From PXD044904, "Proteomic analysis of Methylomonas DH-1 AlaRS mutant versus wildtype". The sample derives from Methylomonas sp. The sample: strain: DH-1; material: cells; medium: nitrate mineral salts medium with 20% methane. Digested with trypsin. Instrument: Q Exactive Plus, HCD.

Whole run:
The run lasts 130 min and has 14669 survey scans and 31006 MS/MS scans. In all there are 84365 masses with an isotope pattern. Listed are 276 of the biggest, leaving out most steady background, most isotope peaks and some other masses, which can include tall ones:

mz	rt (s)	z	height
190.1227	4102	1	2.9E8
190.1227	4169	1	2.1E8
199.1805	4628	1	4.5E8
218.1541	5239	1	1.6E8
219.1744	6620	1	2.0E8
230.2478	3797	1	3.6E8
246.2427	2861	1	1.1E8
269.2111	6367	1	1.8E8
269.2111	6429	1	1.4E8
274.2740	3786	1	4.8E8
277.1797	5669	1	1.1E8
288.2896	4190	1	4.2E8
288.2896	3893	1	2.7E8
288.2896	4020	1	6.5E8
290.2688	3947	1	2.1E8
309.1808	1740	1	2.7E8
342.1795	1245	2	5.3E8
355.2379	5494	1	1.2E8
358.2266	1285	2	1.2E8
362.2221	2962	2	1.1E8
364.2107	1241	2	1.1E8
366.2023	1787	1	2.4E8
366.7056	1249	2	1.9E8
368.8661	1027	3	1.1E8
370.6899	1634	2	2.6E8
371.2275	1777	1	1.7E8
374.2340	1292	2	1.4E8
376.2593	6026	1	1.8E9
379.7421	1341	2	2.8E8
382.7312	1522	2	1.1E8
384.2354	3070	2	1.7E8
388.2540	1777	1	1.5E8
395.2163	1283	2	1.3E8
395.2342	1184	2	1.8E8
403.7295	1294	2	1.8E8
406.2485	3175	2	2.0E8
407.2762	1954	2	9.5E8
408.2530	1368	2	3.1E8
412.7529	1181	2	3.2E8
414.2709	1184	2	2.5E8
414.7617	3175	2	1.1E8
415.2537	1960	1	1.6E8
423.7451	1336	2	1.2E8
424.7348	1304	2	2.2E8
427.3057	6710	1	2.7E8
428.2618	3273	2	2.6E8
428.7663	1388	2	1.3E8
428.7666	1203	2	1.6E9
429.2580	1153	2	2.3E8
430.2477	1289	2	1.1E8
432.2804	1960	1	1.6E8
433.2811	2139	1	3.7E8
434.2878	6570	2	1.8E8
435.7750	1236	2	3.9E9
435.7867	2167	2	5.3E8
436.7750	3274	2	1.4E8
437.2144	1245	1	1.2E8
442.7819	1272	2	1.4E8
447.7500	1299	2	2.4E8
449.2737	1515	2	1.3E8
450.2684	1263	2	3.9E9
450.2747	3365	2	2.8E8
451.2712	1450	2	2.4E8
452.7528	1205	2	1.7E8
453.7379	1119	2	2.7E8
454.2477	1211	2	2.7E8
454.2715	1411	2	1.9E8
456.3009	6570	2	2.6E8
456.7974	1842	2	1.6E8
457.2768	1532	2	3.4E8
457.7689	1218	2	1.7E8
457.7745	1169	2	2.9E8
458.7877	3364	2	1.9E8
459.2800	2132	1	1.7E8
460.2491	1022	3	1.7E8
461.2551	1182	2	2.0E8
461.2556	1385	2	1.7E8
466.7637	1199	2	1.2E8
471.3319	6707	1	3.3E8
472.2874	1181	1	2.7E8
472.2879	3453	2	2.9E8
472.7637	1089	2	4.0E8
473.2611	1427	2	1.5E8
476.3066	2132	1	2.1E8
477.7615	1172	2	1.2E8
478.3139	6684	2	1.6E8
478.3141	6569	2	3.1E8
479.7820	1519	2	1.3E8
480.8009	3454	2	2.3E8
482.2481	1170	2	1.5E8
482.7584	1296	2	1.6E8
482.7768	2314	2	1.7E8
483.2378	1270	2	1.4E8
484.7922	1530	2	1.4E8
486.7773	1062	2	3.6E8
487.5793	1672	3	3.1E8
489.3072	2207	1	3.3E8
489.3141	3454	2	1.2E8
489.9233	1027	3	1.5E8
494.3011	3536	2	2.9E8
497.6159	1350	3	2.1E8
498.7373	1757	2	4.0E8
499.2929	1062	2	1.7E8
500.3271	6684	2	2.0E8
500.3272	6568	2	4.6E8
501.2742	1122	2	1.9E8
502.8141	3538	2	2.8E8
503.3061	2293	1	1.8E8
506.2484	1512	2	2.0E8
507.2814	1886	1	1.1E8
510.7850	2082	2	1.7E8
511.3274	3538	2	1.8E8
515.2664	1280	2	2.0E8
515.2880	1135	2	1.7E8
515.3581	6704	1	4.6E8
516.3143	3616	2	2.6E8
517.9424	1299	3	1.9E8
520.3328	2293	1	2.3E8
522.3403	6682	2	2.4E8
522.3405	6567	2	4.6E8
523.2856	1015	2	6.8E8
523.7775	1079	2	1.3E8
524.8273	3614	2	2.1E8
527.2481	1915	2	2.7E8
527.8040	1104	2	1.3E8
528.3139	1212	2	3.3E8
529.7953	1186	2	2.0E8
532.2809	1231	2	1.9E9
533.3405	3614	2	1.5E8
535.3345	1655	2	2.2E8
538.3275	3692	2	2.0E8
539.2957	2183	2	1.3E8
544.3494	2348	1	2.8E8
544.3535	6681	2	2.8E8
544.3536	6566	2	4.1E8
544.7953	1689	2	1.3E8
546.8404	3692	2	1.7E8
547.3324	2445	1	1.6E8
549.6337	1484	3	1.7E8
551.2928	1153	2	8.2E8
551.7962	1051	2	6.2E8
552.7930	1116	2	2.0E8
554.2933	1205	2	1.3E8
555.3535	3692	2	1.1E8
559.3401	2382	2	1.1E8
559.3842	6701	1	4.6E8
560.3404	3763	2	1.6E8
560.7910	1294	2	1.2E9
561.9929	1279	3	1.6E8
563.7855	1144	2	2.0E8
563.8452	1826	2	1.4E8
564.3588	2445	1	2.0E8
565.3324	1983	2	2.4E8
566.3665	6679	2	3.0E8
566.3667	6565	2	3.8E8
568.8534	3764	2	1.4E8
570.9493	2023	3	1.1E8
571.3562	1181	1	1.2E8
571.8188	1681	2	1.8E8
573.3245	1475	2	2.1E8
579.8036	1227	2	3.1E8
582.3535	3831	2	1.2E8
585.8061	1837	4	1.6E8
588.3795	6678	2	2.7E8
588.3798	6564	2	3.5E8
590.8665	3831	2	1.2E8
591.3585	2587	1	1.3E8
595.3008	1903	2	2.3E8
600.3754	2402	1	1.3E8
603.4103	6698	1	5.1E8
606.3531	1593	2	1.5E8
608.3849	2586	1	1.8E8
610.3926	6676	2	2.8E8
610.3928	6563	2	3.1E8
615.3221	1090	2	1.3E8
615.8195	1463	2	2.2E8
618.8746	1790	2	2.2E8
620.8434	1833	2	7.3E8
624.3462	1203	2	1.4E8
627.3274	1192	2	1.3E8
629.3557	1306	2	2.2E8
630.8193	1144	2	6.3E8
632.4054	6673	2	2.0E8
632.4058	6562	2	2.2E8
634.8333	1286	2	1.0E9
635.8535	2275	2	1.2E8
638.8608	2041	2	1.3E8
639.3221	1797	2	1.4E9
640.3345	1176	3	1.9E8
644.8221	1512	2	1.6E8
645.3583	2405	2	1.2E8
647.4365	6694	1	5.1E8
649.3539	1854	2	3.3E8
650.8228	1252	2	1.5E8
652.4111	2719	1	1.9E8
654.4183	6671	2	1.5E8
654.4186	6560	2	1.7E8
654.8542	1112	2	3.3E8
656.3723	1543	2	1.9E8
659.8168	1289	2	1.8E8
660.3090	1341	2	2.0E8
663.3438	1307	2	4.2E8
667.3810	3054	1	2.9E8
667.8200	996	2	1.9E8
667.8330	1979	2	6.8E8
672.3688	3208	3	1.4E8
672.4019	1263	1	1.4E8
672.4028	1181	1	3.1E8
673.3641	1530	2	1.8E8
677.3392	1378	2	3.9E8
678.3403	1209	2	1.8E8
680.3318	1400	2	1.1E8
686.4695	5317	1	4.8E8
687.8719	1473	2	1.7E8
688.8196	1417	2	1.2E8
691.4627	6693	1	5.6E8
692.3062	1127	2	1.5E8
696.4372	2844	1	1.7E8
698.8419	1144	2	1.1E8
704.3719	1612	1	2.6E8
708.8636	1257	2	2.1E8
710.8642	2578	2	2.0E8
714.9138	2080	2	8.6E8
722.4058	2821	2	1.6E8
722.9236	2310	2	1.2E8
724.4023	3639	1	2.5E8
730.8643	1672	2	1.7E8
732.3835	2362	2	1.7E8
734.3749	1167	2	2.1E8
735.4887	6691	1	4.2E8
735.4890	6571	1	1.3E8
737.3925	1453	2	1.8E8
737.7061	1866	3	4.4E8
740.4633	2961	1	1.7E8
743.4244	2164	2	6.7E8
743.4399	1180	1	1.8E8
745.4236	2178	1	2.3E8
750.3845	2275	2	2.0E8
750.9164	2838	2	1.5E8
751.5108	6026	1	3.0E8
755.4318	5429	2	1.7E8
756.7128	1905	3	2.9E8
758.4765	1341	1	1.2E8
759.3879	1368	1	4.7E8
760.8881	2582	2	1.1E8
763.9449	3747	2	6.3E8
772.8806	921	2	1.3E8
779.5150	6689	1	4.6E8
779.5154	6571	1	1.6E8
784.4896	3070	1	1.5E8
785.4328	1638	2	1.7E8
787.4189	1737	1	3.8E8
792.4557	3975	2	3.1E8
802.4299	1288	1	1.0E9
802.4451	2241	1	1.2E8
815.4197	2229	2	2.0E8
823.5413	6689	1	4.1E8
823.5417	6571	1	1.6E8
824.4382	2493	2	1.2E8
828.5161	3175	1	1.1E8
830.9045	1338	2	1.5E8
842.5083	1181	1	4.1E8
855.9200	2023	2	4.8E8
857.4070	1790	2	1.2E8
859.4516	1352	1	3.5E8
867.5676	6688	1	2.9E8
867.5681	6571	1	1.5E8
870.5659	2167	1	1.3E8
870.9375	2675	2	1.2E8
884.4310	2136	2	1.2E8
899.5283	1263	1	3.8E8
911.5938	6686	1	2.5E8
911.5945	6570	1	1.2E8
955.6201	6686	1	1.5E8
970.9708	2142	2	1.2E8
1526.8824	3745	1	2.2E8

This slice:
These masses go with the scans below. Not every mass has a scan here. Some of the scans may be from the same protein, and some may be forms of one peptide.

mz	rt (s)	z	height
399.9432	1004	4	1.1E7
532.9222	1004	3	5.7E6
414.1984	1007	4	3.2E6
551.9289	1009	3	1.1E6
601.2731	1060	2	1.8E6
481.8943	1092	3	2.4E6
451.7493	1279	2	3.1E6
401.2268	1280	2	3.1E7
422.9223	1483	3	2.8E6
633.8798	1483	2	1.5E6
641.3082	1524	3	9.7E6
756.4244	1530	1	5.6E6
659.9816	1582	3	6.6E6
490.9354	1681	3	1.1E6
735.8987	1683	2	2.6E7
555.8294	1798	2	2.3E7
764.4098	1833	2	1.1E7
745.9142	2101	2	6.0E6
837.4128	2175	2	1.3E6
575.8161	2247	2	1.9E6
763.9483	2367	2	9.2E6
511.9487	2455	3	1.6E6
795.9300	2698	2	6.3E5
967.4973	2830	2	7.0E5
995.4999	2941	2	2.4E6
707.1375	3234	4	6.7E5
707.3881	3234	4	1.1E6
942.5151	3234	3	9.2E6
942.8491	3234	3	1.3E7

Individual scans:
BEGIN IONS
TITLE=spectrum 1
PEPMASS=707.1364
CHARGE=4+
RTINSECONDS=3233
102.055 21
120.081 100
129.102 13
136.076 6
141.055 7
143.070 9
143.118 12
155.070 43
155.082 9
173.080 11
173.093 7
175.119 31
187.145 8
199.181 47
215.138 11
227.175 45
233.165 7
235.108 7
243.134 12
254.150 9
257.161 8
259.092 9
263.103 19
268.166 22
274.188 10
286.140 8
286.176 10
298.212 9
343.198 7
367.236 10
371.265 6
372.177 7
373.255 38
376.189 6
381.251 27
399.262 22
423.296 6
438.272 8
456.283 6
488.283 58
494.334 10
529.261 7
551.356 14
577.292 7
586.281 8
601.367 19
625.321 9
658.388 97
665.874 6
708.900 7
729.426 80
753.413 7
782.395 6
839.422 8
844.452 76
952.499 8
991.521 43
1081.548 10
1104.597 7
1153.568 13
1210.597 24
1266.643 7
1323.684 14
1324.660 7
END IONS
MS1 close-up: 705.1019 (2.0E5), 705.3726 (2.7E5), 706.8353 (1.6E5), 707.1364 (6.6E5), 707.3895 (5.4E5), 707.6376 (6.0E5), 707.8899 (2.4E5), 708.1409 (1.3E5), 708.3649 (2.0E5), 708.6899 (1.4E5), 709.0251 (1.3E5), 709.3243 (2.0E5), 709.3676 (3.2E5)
Peptide matches:
- ILATLGPSTDKPGVLEELFDAGIDVVR (0.99)
Protein: Pyruvate kinase (A1507_07685, A0A177NMF4, Methylomonas koyamae)
Fragment matches:
mz,ion
102.055,E immonium
120.081,F immonium
155.082,int. GP
173.093,int. AT
175.119,y1
187.145,int. TL-CO
199.181,a2
215.138,int. TL
227.175,b2
235.108,int. FD-CO
243.134,int. LE
254.150,int. PGV
257.161,y2-NH3
259.092,int. EE
263.103,int. FD
268.166,int. LGP
274.188,y2
286.140,int. PST
286.176,int. LAT
298.212,b3
343.198,int. ATLG
367.236,int. PGVL
371.265,a4
372.177,int. LEE
373.255,y3
376.189,int. LFD
381.251,b4-H2O
399.262,b4
488.283,y4
494.334,b5-H2O
529.261,int. PSTDK
551.356,b6-H2O
601.367,y5
625.321,int. PGVLEE
658.388,y6
729.426,y7
844.452,y8
991.521,y9
1104.597,y10

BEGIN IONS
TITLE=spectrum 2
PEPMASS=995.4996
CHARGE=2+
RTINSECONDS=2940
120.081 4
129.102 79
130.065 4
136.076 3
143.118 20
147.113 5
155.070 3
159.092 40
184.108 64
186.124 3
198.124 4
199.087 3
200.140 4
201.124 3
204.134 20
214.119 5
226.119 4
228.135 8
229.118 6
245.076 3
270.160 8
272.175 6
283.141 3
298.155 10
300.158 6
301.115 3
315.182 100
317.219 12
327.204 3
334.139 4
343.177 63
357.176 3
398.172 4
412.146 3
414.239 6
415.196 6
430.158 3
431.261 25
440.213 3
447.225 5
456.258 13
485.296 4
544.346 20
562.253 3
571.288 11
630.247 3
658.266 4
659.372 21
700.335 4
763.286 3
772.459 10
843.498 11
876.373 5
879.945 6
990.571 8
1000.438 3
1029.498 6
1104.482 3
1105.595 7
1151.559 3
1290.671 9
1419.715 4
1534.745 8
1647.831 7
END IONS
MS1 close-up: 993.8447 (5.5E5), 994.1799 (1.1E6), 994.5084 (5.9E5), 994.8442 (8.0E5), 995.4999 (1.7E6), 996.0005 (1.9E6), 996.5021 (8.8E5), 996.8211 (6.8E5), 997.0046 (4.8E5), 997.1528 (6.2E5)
Peptide matches:
- (+57.02)-VWLDEGQDFALDINLGK (0.70)
- something else (0.30)
Protein: Pyruvate kinase (A1507_07685, A0A177NMF4, Methylomonas koyamae), if the peptide is right
Fragment matches:
mz,ion
120.081,F immonium
129.102,a1
147.113,y1
159.092,W immonium
186.124,y2-H2O
200.140,int. IN-CO
201.124,int. LD-CO
204.134,y2
228.135,int. IN
229.118,int. LD
245.076,int. DE
300.158,int. ALD
301.115,int. GQD
315.182,a2
317.219,y3
334.139,int. DFA
343.177,b2
414.239,y4-NH3
415.196,int. WLD
430.158,int. DEGQ
431.261,y4
447.225,int. DFAL
456.258,b3
544.346,y5
571.288,b4
659.372,y6
700.335,b5
772.459,y7
843.498,y8
990.571,y9
1000.438,b8
1105.595,y10
1290.671,y12
1419.715,y13
1534.745,y14
1647.831,y15

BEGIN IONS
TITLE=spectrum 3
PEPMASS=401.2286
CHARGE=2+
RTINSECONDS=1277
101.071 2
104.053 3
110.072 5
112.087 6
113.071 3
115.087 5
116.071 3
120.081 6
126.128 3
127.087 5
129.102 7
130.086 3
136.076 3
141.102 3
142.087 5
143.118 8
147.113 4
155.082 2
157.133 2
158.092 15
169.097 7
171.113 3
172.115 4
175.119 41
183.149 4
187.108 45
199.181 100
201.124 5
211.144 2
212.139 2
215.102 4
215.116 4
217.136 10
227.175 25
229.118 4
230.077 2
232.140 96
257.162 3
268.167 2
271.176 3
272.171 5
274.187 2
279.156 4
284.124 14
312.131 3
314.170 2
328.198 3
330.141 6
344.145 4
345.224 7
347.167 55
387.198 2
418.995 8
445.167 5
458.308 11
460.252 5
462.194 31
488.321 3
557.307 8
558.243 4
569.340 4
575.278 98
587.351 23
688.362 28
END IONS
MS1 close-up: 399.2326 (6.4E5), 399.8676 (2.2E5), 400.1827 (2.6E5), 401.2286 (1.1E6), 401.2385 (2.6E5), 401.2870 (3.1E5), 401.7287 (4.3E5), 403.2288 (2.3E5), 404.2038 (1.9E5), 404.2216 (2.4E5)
Peptide matches:
- LLLDDGR (0.99)
Protein: Pyruvate kinase (A1507_07685, A0A177NMF4, Methylomonas koyamae)
Fragment matches:
mz,ion
112.087,R-NH3 immonium
158.092,y1-NH3
175.119,y1
199.181,a2
201.124,int. LD-CO
215.116,y2-NH3
227.175,b2
229.118,int. LD
232.140,y2
330.141,y3-NH3
344.145,int. LDD
347.167,y3
445.167,y4-NH3
462.194,y4
575.278,y5
688.362,y6

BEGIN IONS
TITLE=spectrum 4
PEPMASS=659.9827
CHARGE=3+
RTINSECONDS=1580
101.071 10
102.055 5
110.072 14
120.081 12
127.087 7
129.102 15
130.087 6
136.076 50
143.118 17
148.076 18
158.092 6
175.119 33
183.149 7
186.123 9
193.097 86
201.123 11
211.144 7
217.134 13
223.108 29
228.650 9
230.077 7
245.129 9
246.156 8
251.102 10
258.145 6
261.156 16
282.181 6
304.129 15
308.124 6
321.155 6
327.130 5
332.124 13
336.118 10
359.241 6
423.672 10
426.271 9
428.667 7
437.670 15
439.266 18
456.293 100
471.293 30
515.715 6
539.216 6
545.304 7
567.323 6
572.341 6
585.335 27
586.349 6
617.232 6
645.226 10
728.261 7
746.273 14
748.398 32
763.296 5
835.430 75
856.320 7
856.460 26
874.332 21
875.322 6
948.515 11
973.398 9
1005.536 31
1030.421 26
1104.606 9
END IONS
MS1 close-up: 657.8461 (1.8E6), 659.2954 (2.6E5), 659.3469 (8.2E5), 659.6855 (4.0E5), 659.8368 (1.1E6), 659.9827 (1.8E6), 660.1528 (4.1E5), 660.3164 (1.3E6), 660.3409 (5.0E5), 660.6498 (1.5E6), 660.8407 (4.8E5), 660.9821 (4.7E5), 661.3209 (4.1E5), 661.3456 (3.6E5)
Peptide matches:
- (+57.02)-YDGDHTQVGISYEPLAR (0.70)
- something else (0.30)
Protein: Pyruvate kinase (A1507_07685, A0A177NMF4, Methylomonas koyamae), if the peptide is right
Fragment matches:
mz,ion
101.071,Q immonium
102.055,E immonium
110.072,H immonium
136.076,Y immonium
158.092,y1-NH3
175.119,y1
183.149,int. PL-CO
193.097,a1
201.123,int. IS
211.144,int. PL
223.108,int. SY-CO
228.650,y4^2+
246.156,y2
251.102,int. SY
258.145,int. GIS
282.181,int. PLA
308.124,a2
336.118,b2
359.241,y3
428.667,b7-H2O^2+
437.670,b7^2+
439.266,y4-NH3
456.293,y4
515.715,b9^2+
567.323,y5-H2O
585.335,y5
617.232,a5
645.226,b5
728.261,b6-H2O
746.273,b6
748.398,y6
835.430,y7
856.320,b7-H2O
874.332,b7
948.515,y8
973.398,b8
1005.536,y9
1030.421,b9
1104.606,y10

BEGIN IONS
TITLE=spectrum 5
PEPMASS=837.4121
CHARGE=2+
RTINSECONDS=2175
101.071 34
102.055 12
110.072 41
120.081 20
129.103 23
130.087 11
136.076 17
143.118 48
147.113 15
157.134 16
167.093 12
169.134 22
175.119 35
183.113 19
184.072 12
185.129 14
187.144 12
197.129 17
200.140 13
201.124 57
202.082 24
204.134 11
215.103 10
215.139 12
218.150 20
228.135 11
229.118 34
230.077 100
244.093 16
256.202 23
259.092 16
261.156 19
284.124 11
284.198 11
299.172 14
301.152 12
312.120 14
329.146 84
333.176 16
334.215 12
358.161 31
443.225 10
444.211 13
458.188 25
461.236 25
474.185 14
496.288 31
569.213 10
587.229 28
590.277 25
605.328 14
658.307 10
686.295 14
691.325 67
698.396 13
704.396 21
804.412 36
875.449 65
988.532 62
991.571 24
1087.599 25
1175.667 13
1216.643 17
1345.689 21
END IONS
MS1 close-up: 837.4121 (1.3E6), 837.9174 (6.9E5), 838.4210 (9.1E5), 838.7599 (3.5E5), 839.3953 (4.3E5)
Peptide matches:
- NDVEEVIAITEQDAK (0.99)
Protein: Phosphate-specific transport system accessory protein PhoU (A1332_02745, A0A177MPM6, Methylomonas methanica)
Fragment matches:
mz,ion
101.071,Q immonium
102.055,E immonium
129.103,y1-H2O
130.087,y1-NH3
147.113,y1
157.134,int. IA-CO
185.129,int. IA
187.144,int. IT-CO
197.129,int. IT-H2O
200.140,y2-H2O
201.124,y2-NH3
202.082,a2
215.103,int. DV
215.139,int. IT
218.150,y2
229.118,int. VE
230.077,b2
244.093,int. QD
259.092,int. EE
284.198,int. VIA
301.152,a3
312.120,b3-NH3
329.146,b3
333.176,y3
358.161,int. VEE
443.225,y4-H2O
444.211,y4-NH3
458.188,b4
461.236,y4
474.185,int. TEQD
587.229,b5
590.277,y5
658.307,a6
686.295,b6
691.325,y6
804.412,y7
875.449,y8
988.532,y9
1087.599,y10
1216.643,y11
1345.689,y12

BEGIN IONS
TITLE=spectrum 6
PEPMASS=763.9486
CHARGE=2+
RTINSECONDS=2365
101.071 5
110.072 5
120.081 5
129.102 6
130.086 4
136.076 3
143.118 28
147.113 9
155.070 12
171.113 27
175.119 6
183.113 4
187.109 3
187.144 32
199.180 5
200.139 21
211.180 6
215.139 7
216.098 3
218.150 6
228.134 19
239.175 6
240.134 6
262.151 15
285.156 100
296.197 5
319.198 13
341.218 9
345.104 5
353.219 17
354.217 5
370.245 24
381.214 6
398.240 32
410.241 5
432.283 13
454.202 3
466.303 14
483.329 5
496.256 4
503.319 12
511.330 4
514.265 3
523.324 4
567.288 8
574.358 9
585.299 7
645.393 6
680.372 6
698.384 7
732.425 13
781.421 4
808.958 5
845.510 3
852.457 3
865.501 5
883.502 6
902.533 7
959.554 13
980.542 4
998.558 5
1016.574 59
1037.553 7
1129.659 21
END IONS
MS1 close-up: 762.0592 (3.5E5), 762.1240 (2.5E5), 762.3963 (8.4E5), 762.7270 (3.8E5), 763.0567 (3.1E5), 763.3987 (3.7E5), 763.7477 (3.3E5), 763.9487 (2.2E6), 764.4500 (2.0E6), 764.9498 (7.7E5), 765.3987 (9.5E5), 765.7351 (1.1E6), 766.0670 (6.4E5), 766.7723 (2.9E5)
Peptide matches:
- GINLLGGGLSAAALTAK (0.99)
Protein: Pyruvate kinase (A1507_07685, A0A177NMF4, Methylomonas koyamae)
Fragment matches:
mz,ion
129.102,y1-H2O
130.086,y1-NH3
143.118,a2
147.113,y1
171.113,b2
187.144,int. LT-CO
200.139,y2-H2O
215.139,int. LT
218.150,y2
228.134,int. IN
285.156,b3
319.198,y3
341.218,int. INL
370.245,a4
381.214,b4-NH3
398.240,b4
432.283,y4
483.329,a5
503.319,y5
511.330,b5
574.358,y6
645.393,y7
732.425,y8
845.510,y9
902.533,y10
959.554,y11
998.558,y12-H2O
1016.574,y12
1129.659,y13

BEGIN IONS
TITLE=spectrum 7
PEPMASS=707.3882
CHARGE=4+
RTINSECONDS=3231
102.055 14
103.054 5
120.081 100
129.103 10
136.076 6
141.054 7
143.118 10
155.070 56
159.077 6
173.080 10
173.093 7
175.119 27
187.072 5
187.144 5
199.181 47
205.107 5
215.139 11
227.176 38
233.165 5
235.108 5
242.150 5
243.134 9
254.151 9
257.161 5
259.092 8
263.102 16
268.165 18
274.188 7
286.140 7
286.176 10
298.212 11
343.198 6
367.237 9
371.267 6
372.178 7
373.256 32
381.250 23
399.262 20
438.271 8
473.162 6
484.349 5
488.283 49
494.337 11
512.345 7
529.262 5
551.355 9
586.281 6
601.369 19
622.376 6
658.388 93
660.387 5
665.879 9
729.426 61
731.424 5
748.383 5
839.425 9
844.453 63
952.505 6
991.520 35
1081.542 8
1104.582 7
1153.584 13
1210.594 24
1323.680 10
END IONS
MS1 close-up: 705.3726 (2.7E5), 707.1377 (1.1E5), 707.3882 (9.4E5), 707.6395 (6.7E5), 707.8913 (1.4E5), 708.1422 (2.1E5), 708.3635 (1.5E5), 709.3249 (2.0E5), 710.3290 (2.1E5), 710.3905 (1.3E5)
Peptide matches:
- ILATLGPSTDKPGVLEELFDAGIDVVR via the M+1 peak (0.99)
Protein: Pyruvate kinase (A1507_07685, A0A177NMF4, Methylomonas koyamae)
Fragment matches:
mz,ion
102.055,E immonium
120.081,F immonium
159.077,int. DA-CO
173.093,int. AT
175.119,y1
187.072,int. DA
187.144,int. TL-CO
199.181,a2
215.139,int. TL
227.176,b2
235.108,int. FD-CO
242.150,int. AGI
243.134,int. LE
254.151,int. PGV
257.161,y2-NH3
259.092,int. EE
263.102,int. FD
268.165,int. LGP
274.188,y2
286.140,int. PST
286.176,int. LAT
298.212,b3
343.198,int. ATLG
367.237,int. PGVL
371.267,a4
372.178,int. LEE
373.256,y3
381.250,b4-H2O
399.262,b4
484.349,a5
488.283,y4
494.337,b5-H2O
512.345,b5
529.262,int. PSTDK
551.355,b6-H2O
601.369,y5
658.388,y6
729.426,y7
844.453,y8
991.520,y9
1104.582,b22-NH3^2+

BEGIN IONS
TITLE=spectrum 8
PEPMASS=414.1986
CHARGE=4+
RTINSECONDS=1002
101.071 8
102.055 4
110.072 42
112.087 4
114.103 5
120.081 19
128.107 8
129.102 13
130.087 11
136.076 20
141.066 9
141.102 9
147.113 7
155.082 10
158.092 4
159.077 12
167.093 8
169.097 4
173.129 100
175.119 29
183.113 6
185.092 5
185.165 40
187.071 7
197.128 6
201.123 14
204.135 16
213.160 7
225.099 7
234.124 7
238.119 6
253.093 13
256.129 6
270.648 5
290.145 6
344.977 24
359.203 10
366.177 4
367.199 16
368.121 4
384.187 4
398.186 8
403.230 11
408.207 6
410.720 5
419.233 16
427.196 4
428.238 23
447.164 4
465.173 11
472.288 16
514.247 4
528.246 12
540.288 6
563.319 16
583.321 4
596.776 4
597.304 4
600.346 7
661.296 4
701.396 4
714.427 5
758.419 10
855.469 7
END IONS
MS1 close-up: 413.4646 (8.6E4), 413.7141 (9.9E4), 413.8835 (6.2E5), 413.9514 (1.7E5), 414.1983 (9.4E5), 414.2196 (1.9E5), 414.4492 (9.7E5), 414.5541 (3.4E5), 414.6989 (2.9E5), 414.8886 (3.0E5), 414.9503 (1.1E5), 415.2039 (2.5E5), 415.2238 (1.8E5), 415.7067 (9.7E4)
Peptide matches:
- LNFSHGSAQD(+57.02)HIDR (0.40)
- (+57.02)-LNFSHGSAQDHIDR (0.25)
- LNFSHGSAQDH(+57.02)IDR (0.10)
- LNFSH(+57.02)GSAQDHIDR (0.10)
- something else (0.15)
Protein: Pyruvate kinase (A1507_07685, A0A177NMF4, Methylomonas koyamae)
Fragment matches (top candidate):
mz,ion
101.071,Q immonium
110.072,H immonium
112.087,R-NH3 immonium
120.081,F immonium
158.092,y1-NH3
175.119,y1
238.119,y5^3+
270.648,y4^2+
290.145,y2
366.177,int. HID
398.186,y10^3+
403.230,y3
427.196,y11^3+
528.246,y9^2+
540.288,y4
596.776,y10^2+

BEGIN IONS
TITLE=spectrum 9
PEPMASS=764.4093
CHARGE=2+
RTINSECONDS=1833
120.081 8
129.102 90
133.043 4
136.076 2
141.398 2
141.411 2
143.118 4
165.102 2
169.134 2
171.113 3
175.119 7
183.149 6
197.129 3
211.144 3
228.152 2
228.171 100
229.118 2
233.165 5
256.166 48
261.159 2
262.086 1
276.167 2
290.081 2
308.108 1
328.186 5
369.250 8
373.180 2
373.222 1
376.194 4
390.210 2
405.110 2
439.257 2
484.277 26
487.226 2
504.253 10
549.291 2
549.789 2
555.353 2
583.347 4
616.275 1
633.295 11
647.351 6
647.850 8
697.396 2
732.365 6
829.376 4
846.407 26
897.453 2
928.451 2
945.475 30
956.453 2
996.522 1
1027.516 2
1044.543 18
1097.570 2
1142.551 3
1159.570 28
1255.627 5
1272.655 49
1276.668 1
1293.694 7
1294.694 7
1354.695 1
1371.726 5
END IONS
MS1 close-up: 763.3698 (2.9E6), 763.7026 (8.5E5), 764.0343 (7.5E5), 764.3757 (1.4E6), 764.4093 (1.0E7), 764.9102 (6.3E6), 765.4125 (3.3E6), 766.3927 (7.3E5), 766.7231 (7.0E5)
Peptide matches:
- (+57.02)-VVLDVVNVENNTR (0.85)
- something else (0.15)
Protein: Pyruvate kinase (A1507_07685, A0A177NMF4, Methylomonas koyamae)
Fragment matches:
mz,ion
129.102,a1
175.119,y1
228.171,a2
229.118,int. LD
256.166,b2
276.167,y2
328.186,int. VLD
369.250,b3
373.180,y3-NH3
390.210,y3
484.277,b4
487.226,y4-NH3
504.253,y4
555.353,a5
583.347,b5
616.275,y5-NH3
633.295,y5
732.365,y6
829.376,y7-NH3
846.407,y7
928.451,y8-NH3
945.475,y8
1027.516,y9-NH3
1044.543,y9
1142.551,y10-NH3
1159.570,y10
1255.627,y11-NH3
1272.655,y11
1354.695,y12-NH3
1371.726,y12

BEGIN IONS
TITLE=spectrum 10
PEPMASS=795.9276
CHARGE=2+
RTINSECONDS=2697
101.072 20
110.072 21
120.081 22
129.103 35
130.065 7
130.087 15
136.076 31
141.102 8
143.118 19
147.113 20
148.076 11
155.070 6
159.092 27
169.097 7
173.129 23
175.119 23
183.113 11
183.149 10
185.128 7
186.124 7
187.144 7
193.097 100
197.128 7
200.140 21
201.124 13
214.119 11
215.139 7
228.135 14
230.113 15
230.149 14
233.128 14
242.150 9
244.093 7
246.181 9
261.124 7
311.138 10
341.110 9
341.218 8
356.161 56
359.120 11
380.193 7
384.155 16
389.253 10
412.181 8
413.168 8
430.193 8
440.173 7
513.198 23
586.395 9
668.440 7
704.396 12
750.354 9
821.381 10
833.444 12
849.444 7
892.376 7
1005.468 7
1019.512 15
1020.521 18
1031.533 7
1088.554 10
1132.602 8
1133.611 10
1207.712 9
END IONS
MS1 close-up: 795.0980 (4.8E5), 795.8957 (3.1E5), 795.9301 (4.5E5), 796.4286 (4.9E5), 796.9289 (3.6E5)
Peptide matches:
- (+57.02)-YYEIEHLLNLVK (0.70)
- something else (0.30)
Protein: Phosphate-specific transport system accessory protein PhoU (A1332_02745, A0A177MPM6, Methylomonas methanica), if the peptide is right
Fragment matches:
mz,ion
110.072,H immonium
129.103,y1-H2O
130.087,y1-NH3
136.076,Y immonium
147.113,y1
193.097,a1
246.181,y2
341.218,int. LLN
356.161,a2
380.193,int. IEH
384.155,b2
513.198,b3
586.395,y5
892.376,b6
1005.468,b7
1207.712,y10

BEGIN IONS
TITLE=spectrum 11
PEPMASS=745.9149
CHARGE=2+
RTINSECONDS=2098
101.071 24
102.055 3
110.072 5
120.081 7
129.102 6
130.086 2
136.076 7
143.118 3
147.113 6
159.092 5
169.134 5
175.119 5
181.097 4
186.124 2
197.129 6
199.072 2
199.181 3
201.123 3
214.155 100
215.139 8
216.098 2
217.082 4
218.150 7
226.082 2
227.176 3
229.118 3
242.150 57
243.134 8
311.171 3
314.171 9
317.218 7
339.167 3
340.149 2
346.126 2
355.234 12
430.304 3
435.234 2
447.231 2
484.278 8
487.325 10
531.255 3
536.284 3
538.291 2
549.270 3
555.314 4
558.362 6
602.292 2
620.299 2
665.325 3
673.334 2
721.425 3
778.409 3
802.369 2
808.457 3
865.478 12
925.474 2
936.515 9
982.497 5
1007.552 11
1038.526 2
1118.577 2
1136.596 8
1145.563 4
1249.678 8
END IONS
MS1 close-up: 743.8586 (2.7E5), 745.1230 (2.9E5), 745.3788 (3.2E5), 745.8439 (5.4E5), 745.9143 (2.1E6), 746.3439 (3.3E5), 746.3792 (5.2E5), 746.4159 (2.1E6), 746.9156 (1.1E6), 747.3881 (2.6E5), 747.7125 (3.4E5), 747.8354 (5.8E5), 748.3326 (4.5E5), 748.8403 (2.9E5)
Peptide matches:
- ELLQAAGSYAGLVAK (0.98)
Protein: a variant or close relative of Pyruvate kinase (A1507_07685, A0A177NMF4, Methylomonas koyamae)
Fragment matches:
mz,ion
101.071,Q immonium
102.055,a1
129.102,y1-H2O
130.086,y1-NH3
136.076,Y immonium
147.113,y1
201.123,y2-NH3
215.139,a2
216.098,int. AGS
218.150,y2
242.150,int. AGL
243.134,b2
317.218,y3
355.234,int. LLQ
430.304,y4
484.278,b4
487.325,y5
538.291,b5-NH3
555.314,b5
558.362,y6
721.425,y7
808.457,y8
865.478,y9
936.515,y10
1007.552,y11
1118.577,y12-NH3

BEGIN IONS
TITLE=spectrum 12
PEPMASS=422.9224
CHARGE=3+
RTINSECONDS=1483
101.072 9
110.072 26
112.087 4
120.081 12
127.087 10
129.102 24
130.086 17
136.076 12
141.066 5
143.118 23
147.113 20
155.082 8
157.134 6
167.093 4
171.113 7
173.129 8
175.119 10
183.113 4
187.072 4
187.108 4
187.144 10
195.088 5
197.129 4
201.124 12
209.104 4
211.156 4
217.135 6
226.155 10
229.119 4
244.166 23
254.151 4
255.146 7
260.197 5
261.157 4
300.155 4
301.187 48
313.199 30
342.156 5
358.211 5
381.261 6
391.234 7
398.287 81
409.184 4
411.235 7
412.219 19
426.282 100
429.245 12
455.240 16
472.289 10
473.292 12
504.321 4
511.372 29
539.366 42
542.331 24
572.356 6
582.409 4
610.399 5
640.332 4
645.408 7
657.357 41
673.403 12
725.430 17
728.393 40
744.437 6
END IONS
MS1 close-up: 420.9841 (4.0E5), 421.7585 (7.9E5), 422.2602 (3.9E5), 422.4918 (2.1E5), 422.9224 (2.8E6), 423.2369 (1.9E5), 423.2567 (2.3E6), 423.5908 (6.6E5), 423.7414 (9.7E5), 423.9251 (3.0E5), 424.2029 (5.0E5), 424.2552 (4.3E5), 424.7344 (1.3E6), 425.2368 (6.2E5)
Peptide matches:
- RVGILADLQGPK (0.99)
Protein: Pyruvate kinase (A1507_07685, A0A177NMF4, Methylomonas koyamae)
Fragment matches:
mz,ion
101.072,Q immonium
112.087,R-NH3 immonium
127.087,int. GP-CO
129.102,y1-H2O
130.086,y1-NH3
143.118,int. GI-CO
147.113,y1
155.082,int. GP
171.113,int. GI
187.072,int. AD
201.124,int. DL-CO
226.155,y2-H2O
229.119,int. DL
244.166,y2
300.155,int. LAD
301.187,y3
313.199,b3
398.287,a4
411.235,y4-H2O
412.219,y4-NH3
426.282,b4
429.245,y4
511.372,a5
539.366,b5
542.331,y5
582.409,a6
610.399,b6
640.332,y6-NH3
657.357,y6
725.430,b7
728.393,y7
Likely also present: HGFLPFK, charge 2, m/z 423.24; its peaks: b2 195.088, b3 342.156, y3 391.234, b4 455.240, y4 504.321

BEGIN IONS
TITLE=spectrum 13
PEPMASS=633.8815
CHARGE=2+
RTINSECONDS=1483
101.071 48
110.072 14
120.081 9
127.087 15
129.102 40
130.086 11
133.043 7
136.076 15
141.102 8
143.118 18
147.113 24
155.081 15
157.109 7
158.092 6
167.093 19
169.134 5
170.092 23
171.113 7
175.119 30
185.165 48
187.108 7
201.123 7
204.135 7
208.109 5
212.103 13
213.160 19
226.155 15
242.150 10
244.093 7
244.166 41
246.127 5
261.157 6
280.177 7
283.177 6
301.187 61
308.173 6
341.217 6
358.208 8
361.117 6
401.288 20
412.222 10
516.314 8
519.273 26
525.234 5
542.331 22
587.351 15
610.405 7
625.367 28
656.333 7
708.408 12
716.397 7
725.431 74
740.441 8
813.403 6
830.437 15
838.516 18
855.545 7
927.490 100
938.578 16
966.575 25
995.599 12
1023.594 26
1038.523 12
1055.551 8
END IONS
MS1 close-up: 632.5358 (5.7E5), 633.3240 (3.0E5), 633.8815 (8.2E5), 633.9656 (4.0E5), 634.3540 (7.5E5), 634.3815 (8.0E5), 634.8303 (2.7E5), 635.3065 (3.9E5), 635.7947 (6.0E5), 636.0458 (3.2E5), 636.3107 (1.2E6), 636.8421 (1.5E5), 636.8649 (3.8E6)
Same neutral mass as scan 12, in a different charge state and at about the same time. The peaks in common include that scan's b6, b7, y1, y2, y3 and y5.
Peptide matches:
- RVGILADLQGPK (0.99)
Protein: Pyruvate kinase (A1507_07685, A0A177NMF4, Methylomonas koyamae)
Fragment matches:
mz,ion
101.071,Q immonium
129.102,y1-H2O
130.086,y1-NH3
147.113,y1
226.155,y2-H2O
244.166,y2
283.177,y3-H2O
301.187,y3
412.222,y4-NH3
542.331,y5
610.405,b6
625.367,p-NH3^2+
708.408,b7-NH3
725.431,b7
838.516,b8
938.578,a9
966.575,b9
995.599,a10
1023.594,b10
Likely also present: VIQPNEADLIR, charge 2, m/z 634.35; its peaks: y1 175.119, b2 213.160, b3 341.217, y3 401.288, y4 516.314, y5 587.351, y6 716.397, y7 830.437, y8 927.490, y9 1055.551

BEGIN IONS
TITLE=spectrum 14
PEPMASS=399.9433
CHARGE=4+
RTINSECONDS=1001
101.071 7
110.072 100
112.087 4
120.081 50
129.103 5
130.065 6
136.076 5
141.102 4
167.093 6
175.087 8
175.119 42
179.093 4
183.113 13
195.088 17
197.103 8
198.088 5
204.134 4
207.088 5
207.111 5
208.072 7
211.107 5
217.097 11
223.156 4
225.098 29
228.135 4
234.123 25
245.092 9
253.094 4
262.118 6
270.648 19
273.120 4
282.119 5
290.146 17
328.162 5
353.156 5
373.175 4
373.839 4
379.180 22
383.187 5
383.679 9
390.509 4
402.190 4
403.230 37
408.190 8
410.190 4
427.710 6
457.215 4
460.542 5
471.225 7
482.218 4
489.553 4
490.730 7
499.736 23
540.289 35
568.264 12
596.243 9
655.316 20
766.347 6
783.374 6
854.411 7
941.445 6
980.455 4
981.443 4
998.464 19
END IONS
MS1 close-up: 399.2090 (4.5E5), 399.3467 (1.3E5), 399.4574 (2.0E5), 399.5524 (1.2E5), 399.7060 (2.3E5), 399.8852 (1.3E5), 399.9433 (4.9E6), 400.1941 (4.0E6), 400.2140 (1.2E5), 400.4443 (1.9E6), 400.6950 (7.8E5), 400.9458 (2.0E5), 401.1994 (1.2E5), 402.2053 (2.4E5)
Peptide matches:
- LNFSHGSAQDHIDR (0.99)
Protein: Pyruvate kinase (A1507_07685, A0A177NMF4, Methylomonas koyamae)
Fragment matches:
mz,ion
101.071,Q immonium
110.072,H immonium
112.087,R-NH3 immonium
120.081,F immonium
167.093,int. HG-CO
175.119,y1
195.088,int. HG
197.103,int. SH-CO
207.088,int. SH-H2O
211.107,b2-NH3
225.098,int. SH
228.135,b2
234.123,int. NF-CO
253.094,int. DH
262.118,int. NF
270.648,y4^2+
273.120,y2-NH3
282.119,int. SHG
290.146,y2
328.162,y5^2+
353.156,int. HGSA
379.180,y10^3+
383.187,y6-H2O^2+
383.679,y6-NH3^2+
403.230,y3
408.190,y11^3+
427.710,y7^2+
457.215,y12^3+
471.225,y8^2+
490.730,y9-H2O^2+
499.736,y9^2+
540.289,y4
568.264,y10^2+
655.316,y5
766.347,y6-NH3
783.374,y6
854.411,y7
941.445,y8
980.455,y9-H2O
981.443,y9-NH3
998.464,y9

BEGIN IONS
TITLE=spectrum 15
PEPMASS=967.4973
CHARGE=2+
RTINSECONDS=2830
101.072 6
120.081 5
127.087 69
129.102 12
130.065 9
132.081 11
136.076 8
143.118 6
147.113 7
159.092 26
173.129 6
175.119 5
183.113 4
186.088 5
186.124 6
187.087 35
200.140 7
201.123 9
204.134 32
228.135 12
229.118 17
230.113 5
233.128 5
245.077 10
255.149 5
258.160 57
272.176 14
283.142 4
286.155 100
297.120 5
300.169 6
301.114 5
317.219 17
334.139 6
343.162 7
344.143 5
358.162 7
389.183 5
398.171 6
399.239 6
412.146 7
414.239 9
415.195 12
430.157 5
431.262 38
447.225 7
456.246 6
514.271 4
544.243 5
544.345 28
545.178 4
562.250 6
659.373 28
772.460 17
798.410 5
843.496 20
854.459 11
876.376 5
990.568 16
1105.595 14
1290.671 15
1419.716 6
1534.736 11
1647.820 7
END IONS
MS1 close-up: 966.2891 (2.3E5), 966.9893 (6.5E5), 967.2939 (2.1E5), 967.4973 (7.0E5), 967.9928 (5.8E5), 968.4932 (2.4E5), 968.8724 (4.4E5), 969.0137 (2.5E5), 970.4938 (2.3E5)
Peptide matches:
- VWLDEGQDFALDINLGK via the M+1 peak (0.90)
Protein: Pyruvate kinase (A1507_07685, A0A177NMF4, Methylomonas koyamae)
Fragment matches:
mz,ion
101.072,Q immonium
120.081,F immonium
129.102,y1-H2O
147.113,y1
159.092,W immonium
186.088,int. GQ
186.124,y2-H2O
200.140,int. IN-CO
201.123,int. LD-CO
204.134,y2
228.135,int. IN
229.118,int. LD
245.077,int. DE
258.160,a2
272.176,int. WL-CO
286.155,b2
300.169,int. WL
301.114,int. GQD
317.219,y3
334.139,int. DFA
343.162,int. DIN
358.162,int. LDE
399.239,b3
414.239,y4-NH3
415.195,int. WLD
430.157,int. DEGQ
431.262,y4
447.225,int. DFAL
456.246,int. LDIN
514.271,b4
544.243,int. WLDE
544.345,y5
659.373,y6
772.460,y7
843.496,y8
990.568,y9
1105.595,y10
1290.671,y12
1419.716,y13
1534.736,y14
1647.820,y15

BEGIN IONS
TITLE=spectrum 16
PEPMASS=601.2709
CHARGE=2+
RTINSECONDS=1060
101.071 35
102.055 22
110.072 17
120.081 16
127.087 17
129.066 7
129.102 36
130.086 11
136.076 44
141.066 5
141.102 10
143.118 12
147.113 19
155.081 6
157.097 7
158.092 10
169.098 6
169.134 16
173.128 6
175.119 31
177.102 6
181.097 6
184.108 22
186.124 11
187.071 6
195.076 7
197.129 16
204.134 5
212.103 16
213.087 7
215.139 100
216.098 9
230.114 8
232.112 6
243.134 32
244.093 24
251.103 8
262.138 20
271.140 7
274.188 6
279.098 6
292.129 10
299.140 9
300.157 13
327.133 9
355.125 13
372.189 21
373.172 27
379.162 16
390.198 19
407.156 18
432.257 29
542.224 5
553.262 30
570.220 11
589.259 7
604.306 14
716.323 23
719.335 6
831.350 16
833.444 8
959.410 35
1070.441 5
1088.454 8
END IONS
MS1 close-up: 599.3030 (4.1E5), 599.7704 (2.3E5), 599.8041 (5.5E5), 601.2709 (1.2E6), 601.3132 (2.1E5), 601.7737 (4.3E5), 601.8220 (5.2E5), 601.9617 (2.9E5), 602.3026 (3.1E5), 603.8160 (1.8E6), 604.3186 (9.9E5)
Peptide matches:
- LEGADYYQDK (0.99)
Protein: Phosphate-specific transport system accessory protein PhoU (A1332_02745, A0A177MPM6, Methylomonas methanica)
Fragment matches:
mz,ion
101.071,Q immonium
102.055,E immonium
129.066,int. GA
129.102,y1-H2O
130.086,y1-NH3
136.076,Y immonium
147.113,y1
187.071,int. EG
215.139,a2
216.098,int. QD-CO
243.134,b2
244.093,int. QD
251.103,int. DY-CO
262.138,y2
279.098,int. DY
292.129,int. YQ
299.140,int. YY-CO
300.157,b3
327.133,int. YY
372.189,y3-H2O
373.172,y3-NH3
390.198,y3
407.156,int. YQD
553.262,y4
570.220,int. DYYQ
716.323,y5
831.350,y6
959.410,y8
1070.441,y9-H2O
1088.454,y9

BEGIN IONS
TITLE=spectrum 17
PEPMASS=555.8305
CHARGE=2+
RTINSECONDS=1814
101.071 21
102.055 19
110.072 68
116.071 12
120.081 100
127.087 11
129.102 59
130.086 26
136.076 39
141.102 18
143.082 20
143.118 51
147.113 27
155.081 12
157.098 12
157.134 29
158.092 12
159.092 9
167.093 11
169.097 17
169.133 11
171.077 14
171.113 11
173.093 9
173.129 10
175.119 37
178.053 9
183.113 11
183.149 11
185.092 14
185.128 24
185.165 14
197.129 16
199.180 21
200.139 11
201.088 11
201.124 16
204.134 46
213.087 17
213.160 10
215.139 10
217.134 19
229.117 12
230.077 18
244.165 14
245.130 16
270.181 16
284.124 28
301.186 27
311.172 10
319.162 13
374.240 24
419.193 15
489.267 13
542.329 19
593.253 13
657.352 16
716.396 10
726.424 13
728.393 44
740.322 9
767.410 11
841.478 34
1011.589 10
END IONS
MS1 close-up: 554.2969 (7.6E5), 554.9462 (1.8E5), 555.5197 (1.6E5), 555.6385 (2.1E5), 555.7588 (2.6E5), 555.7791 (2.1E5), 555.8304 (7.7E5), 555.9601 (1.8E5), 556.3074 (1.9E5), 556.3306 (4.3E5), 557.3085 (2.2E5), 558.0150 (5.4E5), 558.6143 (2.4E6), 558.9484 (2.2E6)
Against scan 12, this peptide measures about 156.10 Da lighter. Shared peaks include that scan's y1, y2, y3, y5, y6 and y7. Shifted by that mass: that scan's b3 to 157.098 (b2 here), b4 to 270.181 (b3 here).
Peptide matches:
- VGILADLQGPK (0.99)
Protein: Pyruvate kinase (A1507_07685, A0A177NMF4, Methylomonas koyamae)
Fragment matches:
mz,ion
101.071,Q immonium
129.102,a2
130.086,y1-NH3
147.113,y1
157.098,b2
244.165,y2
270.181,b3
301.186,y3
542.329,y5
657.352,y6
728.393,y7
841.478,y8
1011.589,y10

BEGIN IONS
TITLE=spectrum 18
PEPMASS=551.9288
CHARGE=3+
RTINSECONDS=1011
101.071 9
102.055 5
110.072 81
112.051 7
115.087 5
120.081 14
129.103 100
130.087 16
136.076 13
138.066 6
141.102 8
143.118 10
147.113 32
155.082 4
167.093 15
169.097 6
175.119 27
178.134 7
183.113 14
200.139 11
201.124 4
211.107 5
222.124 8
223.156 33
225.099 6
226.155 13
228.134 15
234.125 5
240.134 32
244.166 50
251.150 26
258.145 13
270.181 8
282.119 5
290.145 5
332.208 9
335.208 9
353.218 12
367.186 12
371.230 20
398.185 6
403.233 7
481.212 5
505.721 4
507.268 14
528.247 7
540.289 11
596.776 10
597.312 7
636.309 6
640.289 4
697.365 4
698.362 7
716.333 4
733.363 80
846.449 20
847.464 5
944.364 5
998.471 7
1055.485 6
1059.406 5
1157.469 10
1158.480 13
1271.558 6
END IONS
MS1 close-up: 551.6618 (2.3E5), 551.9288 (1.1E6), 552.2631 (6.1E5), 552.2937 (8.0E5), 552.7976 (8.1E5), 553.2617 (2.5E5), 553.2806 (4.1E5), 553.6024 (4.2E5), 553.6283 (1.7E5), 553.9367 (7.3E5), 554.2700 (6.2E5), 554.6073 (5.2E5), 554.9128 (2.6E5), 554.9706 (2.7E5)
Relative to scan 14, this peptide measures about 57.02 Da heavier. Recurring here: that scan's b2, y1, y2 and y3. Moved by the same mass, divided by the ion's charge: that scan's y4 to 597.312, y8 to 998.471, y9 to 1055.485, y9^2+ to 528.247, y10^2+ to 596.776.
Peptide matches:
- LNFSHGSAQDH(+57.02)IDR (0.55)
- LNFSHGSAQD(+57.02)HIDR (0.15)
- something else (0.30)
Protein: Pyruvate kinase (A1507_07685, A0A177NMF4, Methylomonas koyamae), if the peptide is right
Fragment matches (top candidate):
mz,ion
101.071,Q immonium
110.072,H immonium
120.081,F immonium
175.119,y1
200.139,a2
211.107,b2-NH3
228.134,b2
282.119,int. SHG
290.145,y2
403.233,y3
528.247,y9^2+
596.776,y10^2+
597.312,y4
640.289,y11^2+
998.471,y8
1055.485,y9

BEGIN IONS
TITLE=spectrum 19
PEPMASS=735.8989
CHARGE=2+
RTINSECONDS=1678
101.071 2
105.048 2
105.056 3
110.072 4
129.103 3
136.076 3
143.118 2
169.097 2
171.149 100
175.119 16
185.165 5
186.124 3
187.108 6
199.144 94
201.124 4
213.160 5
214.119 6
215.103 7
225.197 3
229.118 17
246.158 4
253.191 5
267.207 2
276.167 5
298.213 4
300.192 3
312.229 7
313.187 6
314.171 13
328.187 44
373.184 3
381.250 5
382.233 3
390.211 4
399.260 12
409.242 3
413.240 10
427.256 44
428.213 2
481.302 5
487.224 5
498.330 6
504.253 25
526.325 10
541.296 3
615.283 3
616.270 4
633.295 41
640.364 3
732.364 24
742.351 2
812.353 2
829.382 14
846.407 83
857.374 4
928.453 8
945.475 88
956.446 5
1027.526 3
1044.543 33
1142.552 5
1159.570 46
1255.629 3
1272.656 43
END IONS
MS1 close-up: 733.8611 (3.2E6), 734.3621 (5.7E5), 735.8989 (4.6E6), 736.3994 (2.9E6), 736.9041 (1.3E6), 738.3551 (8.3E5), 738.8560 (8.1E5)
Relative to scan 9, this peptide measures about 57.02 Da lighter. Shared peaks include that scan's y4, y5, y6, y7, y8, y9, y10 and y11. Moved by the same mass: that scan's b2 to 199.144, b3 to 312.229, b4 to 427.256, b5 to 526.325.
Peptide matches:
- VVLDVVNVENNTR (0.99)
Protein: Pyruvate kinase (A1507_07685, A0A177NMF4, Methylomonas koyamae)
Fragment matches:
mz,ion
171.149,a2
175.119,y1
185.165,int. VL-CO
186.124,int. VN-CO
187.108,int. DV-CO
199.144,b2
201.124,int. LD-CO
213.160,int. VL
214.119,int. VN
215.103,int. DV
229.118,int. LD
276.167,y2
312.229,b3
313.187,int. VVN
314.171,int. DVV
328.187,int. VLD
373.184,y3-NH3
390.211,y3
399.260,a4
409.242,b4-H2O
427.256,b4
428.213,int. DVVN
487.224,y4-NH3
498.330,a5
504.253,y4
526.325,b5
615.283,y5-H2O
616.270,y5-NH3
633.295,y5
732.364,y6
829.382,y7-NH3
846.407,y7
928.453,y8-NH3
945.475,y8
1027.526,y9-NH3
1044.543,y9
1142.552,y10-NH3
1159.570,y10
1255.629,y11-NH3
1272.656,y11

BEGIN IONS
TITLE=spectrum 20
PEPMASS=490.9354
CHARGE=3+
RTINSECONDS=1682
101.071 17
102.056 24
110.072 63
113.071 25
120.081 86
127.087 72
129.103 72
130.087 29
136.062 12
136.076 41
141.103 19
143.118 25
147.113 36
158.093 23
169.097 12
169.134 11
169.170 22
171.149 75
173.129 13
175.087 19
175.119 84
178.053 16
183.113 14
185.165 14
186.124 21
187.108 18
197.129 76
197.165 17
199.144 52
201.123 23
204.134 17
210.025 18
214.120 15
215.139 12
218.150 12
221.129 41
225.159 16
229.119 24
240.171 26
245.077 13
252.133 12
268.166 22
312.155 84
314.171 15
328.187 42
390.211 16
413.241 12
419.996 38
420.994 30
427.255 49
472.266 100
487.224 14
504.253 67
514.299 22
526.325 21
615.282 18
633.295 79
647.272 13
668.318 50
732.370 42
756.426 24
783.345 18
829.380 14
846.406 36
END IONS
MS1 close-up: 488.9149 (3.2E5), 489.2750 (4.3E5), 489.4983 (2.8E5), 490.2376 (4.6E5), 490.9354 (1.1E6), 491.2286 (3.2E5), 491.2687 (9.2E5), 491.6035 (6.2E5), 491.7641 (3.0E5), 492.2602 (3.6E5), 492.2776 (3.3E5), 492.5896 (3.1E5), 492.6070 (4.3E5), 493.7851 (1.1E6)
Same neutral mass as scan 19, at another charge and at about the same time. Recurring here: scan 19's b4, b5, y1, y3, y4, y5, y6 and y7.
Peptide matches:
- VVLDVVNVENNTR (0.99)
Protein: Pyruvate kinase (A1507_07685, A0A177NMF4, Methylomonas koyamae)
Fragment matches:
mz,ion
102.056,E immonium
158.093,y1-NH3
171.149,a2
175.119,y1
199.144,b2
314.171,int. DVV
328.187,int. VLD
390.211,y3
427.255,b4
487.224,y4-NH3
504.253,y4
526.325,b5
615.282,y5-H2O
633.295,y5
732.370,y6
829.380,y7-NH3
846.406,y7

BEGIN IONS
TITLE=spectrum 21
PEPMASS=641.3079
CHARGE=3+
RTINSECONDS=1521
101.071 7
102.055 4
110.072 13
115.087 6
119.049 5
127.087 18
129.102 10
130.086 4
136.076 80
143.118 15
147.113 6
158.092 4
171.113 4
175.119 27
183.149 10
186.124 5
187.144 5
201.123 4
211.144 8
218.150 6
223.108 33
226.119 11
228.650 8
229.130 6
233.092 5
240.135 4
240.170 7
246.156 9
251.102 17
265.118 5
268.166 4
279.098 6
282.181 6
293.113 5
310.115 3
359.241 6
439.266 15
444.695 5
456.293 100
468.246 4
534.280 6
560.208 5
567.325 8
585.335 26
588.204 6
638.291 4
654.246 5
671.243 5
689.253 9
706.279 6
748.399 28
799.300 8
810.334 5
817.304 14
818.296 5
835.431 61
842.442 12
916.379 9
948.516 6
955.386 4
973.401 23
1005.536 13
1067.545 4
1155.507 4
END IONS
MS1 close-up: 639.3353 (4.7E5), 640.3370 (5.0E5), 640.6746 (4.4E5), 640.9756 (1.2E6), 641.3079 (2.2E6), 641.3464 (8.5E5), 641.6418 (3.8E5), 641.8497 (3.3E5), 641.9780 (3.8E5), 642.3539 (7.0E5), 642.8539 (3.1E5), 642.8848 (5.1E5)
Peptide matches:
- YDGDHTQVGISYEPLAR via the M+1 peak (0.99)
Protein: Pyruvate kinase (A1507_07685, A0A177NMF4, Methylomonas koyamae)
Fragment matches:
mz,ion
101.071,Q immonium
102.055,E immonium
110.072,H immonium
136.076,Y immonium
143.118,int. GI-CO
158.092,y1-NH3
171.113,int. GI
175.119,y1
183.149,int. PL-CO
201.123,int. IS
211.144,int. PL
228.650,y4^2+
229.130,y2-NH3
246.156,y2
251.102,a2
265.118,int. YE-CO
279.098,b2
282.181,int. PLA
293.113,int. YE
310.115,int. GDH
359.241,y3
439.266,y4-NH3
456.293,y4
560.208,a5
567.325,y5-H2O
585.335,y5
588.204,b5
671.243,b6-H2O
689.253,b6
748.399,y6
799.300,b7-H2O
817.304,b7
835.431,y7
916.379,b8
948.516,y8
955.386,b9-H2O
973.401,b9
1005.536,y9
1155.507,b11-H2O

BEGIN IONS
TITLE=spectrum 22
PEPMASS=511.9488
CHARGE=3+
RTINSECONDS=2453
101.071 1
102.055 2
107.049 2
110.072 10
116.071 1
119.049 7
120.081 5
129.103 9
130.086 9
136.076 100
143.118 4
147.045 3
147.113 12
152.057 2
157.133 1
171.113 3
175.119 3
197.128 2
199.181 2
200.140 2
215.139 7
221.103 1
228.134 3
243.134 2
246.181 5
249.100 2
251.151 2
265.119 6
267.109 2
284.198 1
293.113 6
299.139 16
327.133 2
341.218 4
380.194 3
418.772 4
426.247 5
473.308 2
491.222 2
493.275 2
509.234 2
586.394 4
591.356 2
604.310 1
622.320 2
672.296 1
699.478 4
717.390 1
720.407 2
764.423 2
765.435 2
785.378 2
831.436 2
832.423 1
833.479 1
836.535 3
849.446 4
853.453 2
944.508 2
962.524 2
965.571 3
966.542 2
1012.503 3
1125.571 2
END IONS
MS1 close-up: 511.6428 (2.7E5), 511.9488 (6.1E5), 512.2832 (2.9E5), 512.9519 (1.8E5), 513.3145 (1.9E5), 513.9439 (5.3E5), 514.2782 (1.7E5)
Peptide matches:
- YYEIEHLLNLVK (0.99)
Protein: Phosphate-specific transport system accessory protein PhoU (A1332_02745, A0A177MPM6, Methylomonas methanica)
Fragment matches:
mz,ion
102.055,E immonium
110.072,H immonium
129.103,y1-H2O
130.086,y1-NH3
136.076,Y immonium
147.113,y1
200.140,int. LN-CO
215.139,int. EI-CO
228.134,int. LN
243.134,int. EI
246.181,y2
249.100,int. EH-H2O
251.151,int. HL
265.119,int. YE-CO
267.109,int. EH
293.113,int. YE
299.139,a2
327.133,b2
341.218,int. LLN
380.194,int. IEH
418.772,y7^2+
473.308,y4
493.275,int. IEHL
509.234,int. EIEH
586.394,y5
699.478,y6
836.535,y7
965.571,y8

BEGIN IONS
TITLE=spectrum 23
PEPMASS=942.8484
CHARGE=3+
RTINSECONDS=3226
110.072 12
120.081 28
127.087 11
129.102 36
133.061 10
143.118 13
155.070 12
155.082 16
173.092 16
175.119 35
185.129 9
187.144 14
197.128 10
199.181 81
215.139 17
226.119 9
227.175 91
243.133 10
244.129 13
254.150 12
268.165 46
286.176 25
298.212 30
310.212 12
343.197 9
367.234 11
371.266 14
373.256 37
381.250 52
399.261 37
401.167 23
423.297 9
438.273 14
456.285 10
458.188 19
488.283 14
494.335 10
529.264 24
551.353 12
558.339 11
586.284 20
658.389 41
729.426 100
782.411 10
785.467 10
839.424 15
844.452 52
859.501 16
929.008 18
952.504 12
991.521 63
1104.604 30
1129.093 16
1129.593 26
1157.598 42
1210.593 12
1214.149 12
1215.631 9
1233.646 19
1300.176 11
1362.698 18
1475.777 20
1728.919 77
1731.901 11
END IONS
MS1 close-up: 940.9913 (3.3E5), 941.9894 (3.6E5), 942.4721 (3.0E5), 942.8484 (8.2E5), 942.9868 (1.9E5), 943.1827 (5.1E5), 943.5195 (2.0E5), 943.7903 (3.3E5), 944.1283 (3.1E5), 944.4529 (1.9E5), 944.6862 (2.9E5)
Peptide matches:
- ILATLGPSTDKPGVLEELFDAGIDVVR via the M+1 peak (0.99)
Protein: Pyruvate kinase (A1507_07685, A0A177NMF4, Methylomonas koyamae)
Fragment matches:
mz,ion
120.081,F immonium
127.087,int. GP-CO
155.082,int. GP
173.092,int. AT
175.119,y1
185.129,int. LA
187.144,int. TL-CO
197.128,int. TL-H2O
199.181,a2
215.139,int. TL
227.175,b2
243.133,int. LE
244.129,int. DK
254.150,int. PGV
268.165,int. LGP
286.176,int. LAT
298.212,b3
343.197,int. ATLG
367.234,int. PGVL
371.266,a4
373.256,y3
381.250,b4-H2O
399.261,b4
401.167,int. PSTD
488.283,y4
494.335,b5-H2O
529.264,int. PSTDK
551.353,b6-H2O
658.389,y6
729.426,y7
844.452,y8
929.008,y17^2+
991.521,y9
1104.604,y10
1129.093,y21^2+
1129.593,y21^2+ 13C
1157.598,y22^2+
1214.149,y23^2+
1215.631,y11-H2O
1233.646,y11
1300.176,y25^2+
1362.698,y12
1475.777,y13
1728.919,y16

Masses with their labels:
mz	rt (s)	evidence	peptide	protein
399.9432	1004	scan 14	LNFSHGSAQDHIDR	Pyruvate kinase (A0A177NMF4)
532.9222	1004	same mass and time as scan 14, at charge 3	LNFSHGSAQDHIDR	Pyruvate kinase (A0A177NMF4)
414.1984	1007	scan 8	LNFSHGSAQD(+57.02)HIDR (site uncertain)	Pyruvate kinase (A0A177NMF4)
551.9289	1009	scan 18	LNFSHGSAQDH(+57.02)IDR (uncertain)	Pyruvate kinase (A0A177NMF4), if the peptide is right
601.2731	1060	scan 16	LEGADYYQDK	Phosphate-specific transport system accessory protein PhoU (A0A177MPM6)
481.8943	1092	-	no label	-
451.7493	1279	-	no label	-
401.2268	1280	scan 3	LLLDDGR	Pyruvate kinase (A0A177NMF4)
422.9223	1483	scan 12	RVGILADLQGPK	Pyruvate kinase (A0A177NMF4)
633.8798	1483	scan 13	RVGILADLQGPK	Pyruvate kinase (A0A177NMF4)
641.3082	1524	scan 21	YDGDHTQVGISYEPLAR via the M+1 peak	Pyruvate kinase (A0A177NMF4)
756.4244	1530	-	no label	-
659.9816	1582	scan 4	(+57.02)-YDGDHTQVGISYEPLAR (uncertain)	Pyruvate kinase (A0A177NMF4), if the peptide is right
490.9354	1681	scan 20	VVLDVVNVENNTR	Pyruvate kinase (A0A177NMF4)
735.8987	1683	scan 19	VVLDVVNVENNTR	Pyruvate kinase (A0A177NMF4)
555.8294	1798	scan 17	VGILADLQGPK	Pyruvate kinase (A0A177NMF4)
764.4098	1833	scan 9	(+57.02)-VVLDVVNVENNTR	Pyruvate kinase (A0A177NMF4)
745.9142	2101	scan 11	ELLQAAGSYAGLVAK	a variant or close relative of Pyruvate kinase (A0A177NMF4)
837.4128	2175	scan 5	NDVEEVIAITEQDAK	Phosphate-specific transport system accessory protein PhoU (A0A177MPM6)
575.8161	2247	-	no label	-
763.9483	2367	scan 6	GINLLGGGLSAAALTAK	Pyruvate kinase (A0A177NMF4)
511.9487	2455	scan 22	YYEIEHLLNLVK	Phosphate-specific transport system accessory protein PhoU (A0A177MPM6)
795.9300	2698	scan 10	(+57.02)-YYEIEHLLNLVK (uncertain)	Phosphate-specific transport system accessory protein PhoU (A0A177MPM6), if the peptide is right
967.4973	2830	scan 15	VWLDEGQDFALDINLGK via the M+1 peak	Pyruvate kinase (A0A177NMF4)
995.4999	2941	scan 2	(+57.02)-VWLDEGQDFALDINLGK (uncertain)	Pyruvate kinase (A0A177NMF4), if the peptide is right
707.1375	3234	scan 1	ILATLGPSTDKPGVLEELFDAGIDVVR	Pyruvate kinase (A0A177NMF4)
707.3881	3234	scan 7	ILATLGPSTDKPGVLEELFDAGIDVVR via the M+1 peak	Pyruvate kinase (A0A177NMF4)
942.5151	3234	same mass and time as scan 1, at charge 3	ILATLGPSTDKPGVLEELFDAGIDVVR	Pyruvate kinase (A0A177NMF4)
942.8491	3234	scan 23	ILATLGPSTDKPGVLEELFDAGIDVVR via the M+1 peak	Pyruvate kinase (A0A177NMF4)

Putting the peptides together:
- Scans 1, 3, 6, 7, 8, 9, 11, 12, 13, 14, 15, 17, 19, 20, 21 and 23: 10 peptides of Pyruvate kinase (A1507_07685, A0A177NMF4, Methylomonas koyamae) or of its close relatives. Scans 2, 4 and 18 may belong here too.
- Scans 5, 16 and 22: 3 peptides of Phosphate-specific transport system accessory protein PhoU (A1332_02745, A0A177MPM6, Methylomonas methanica). These scans cover residues 116-137 and 150-164 of its 239 residues. Scan 10 may belong here too.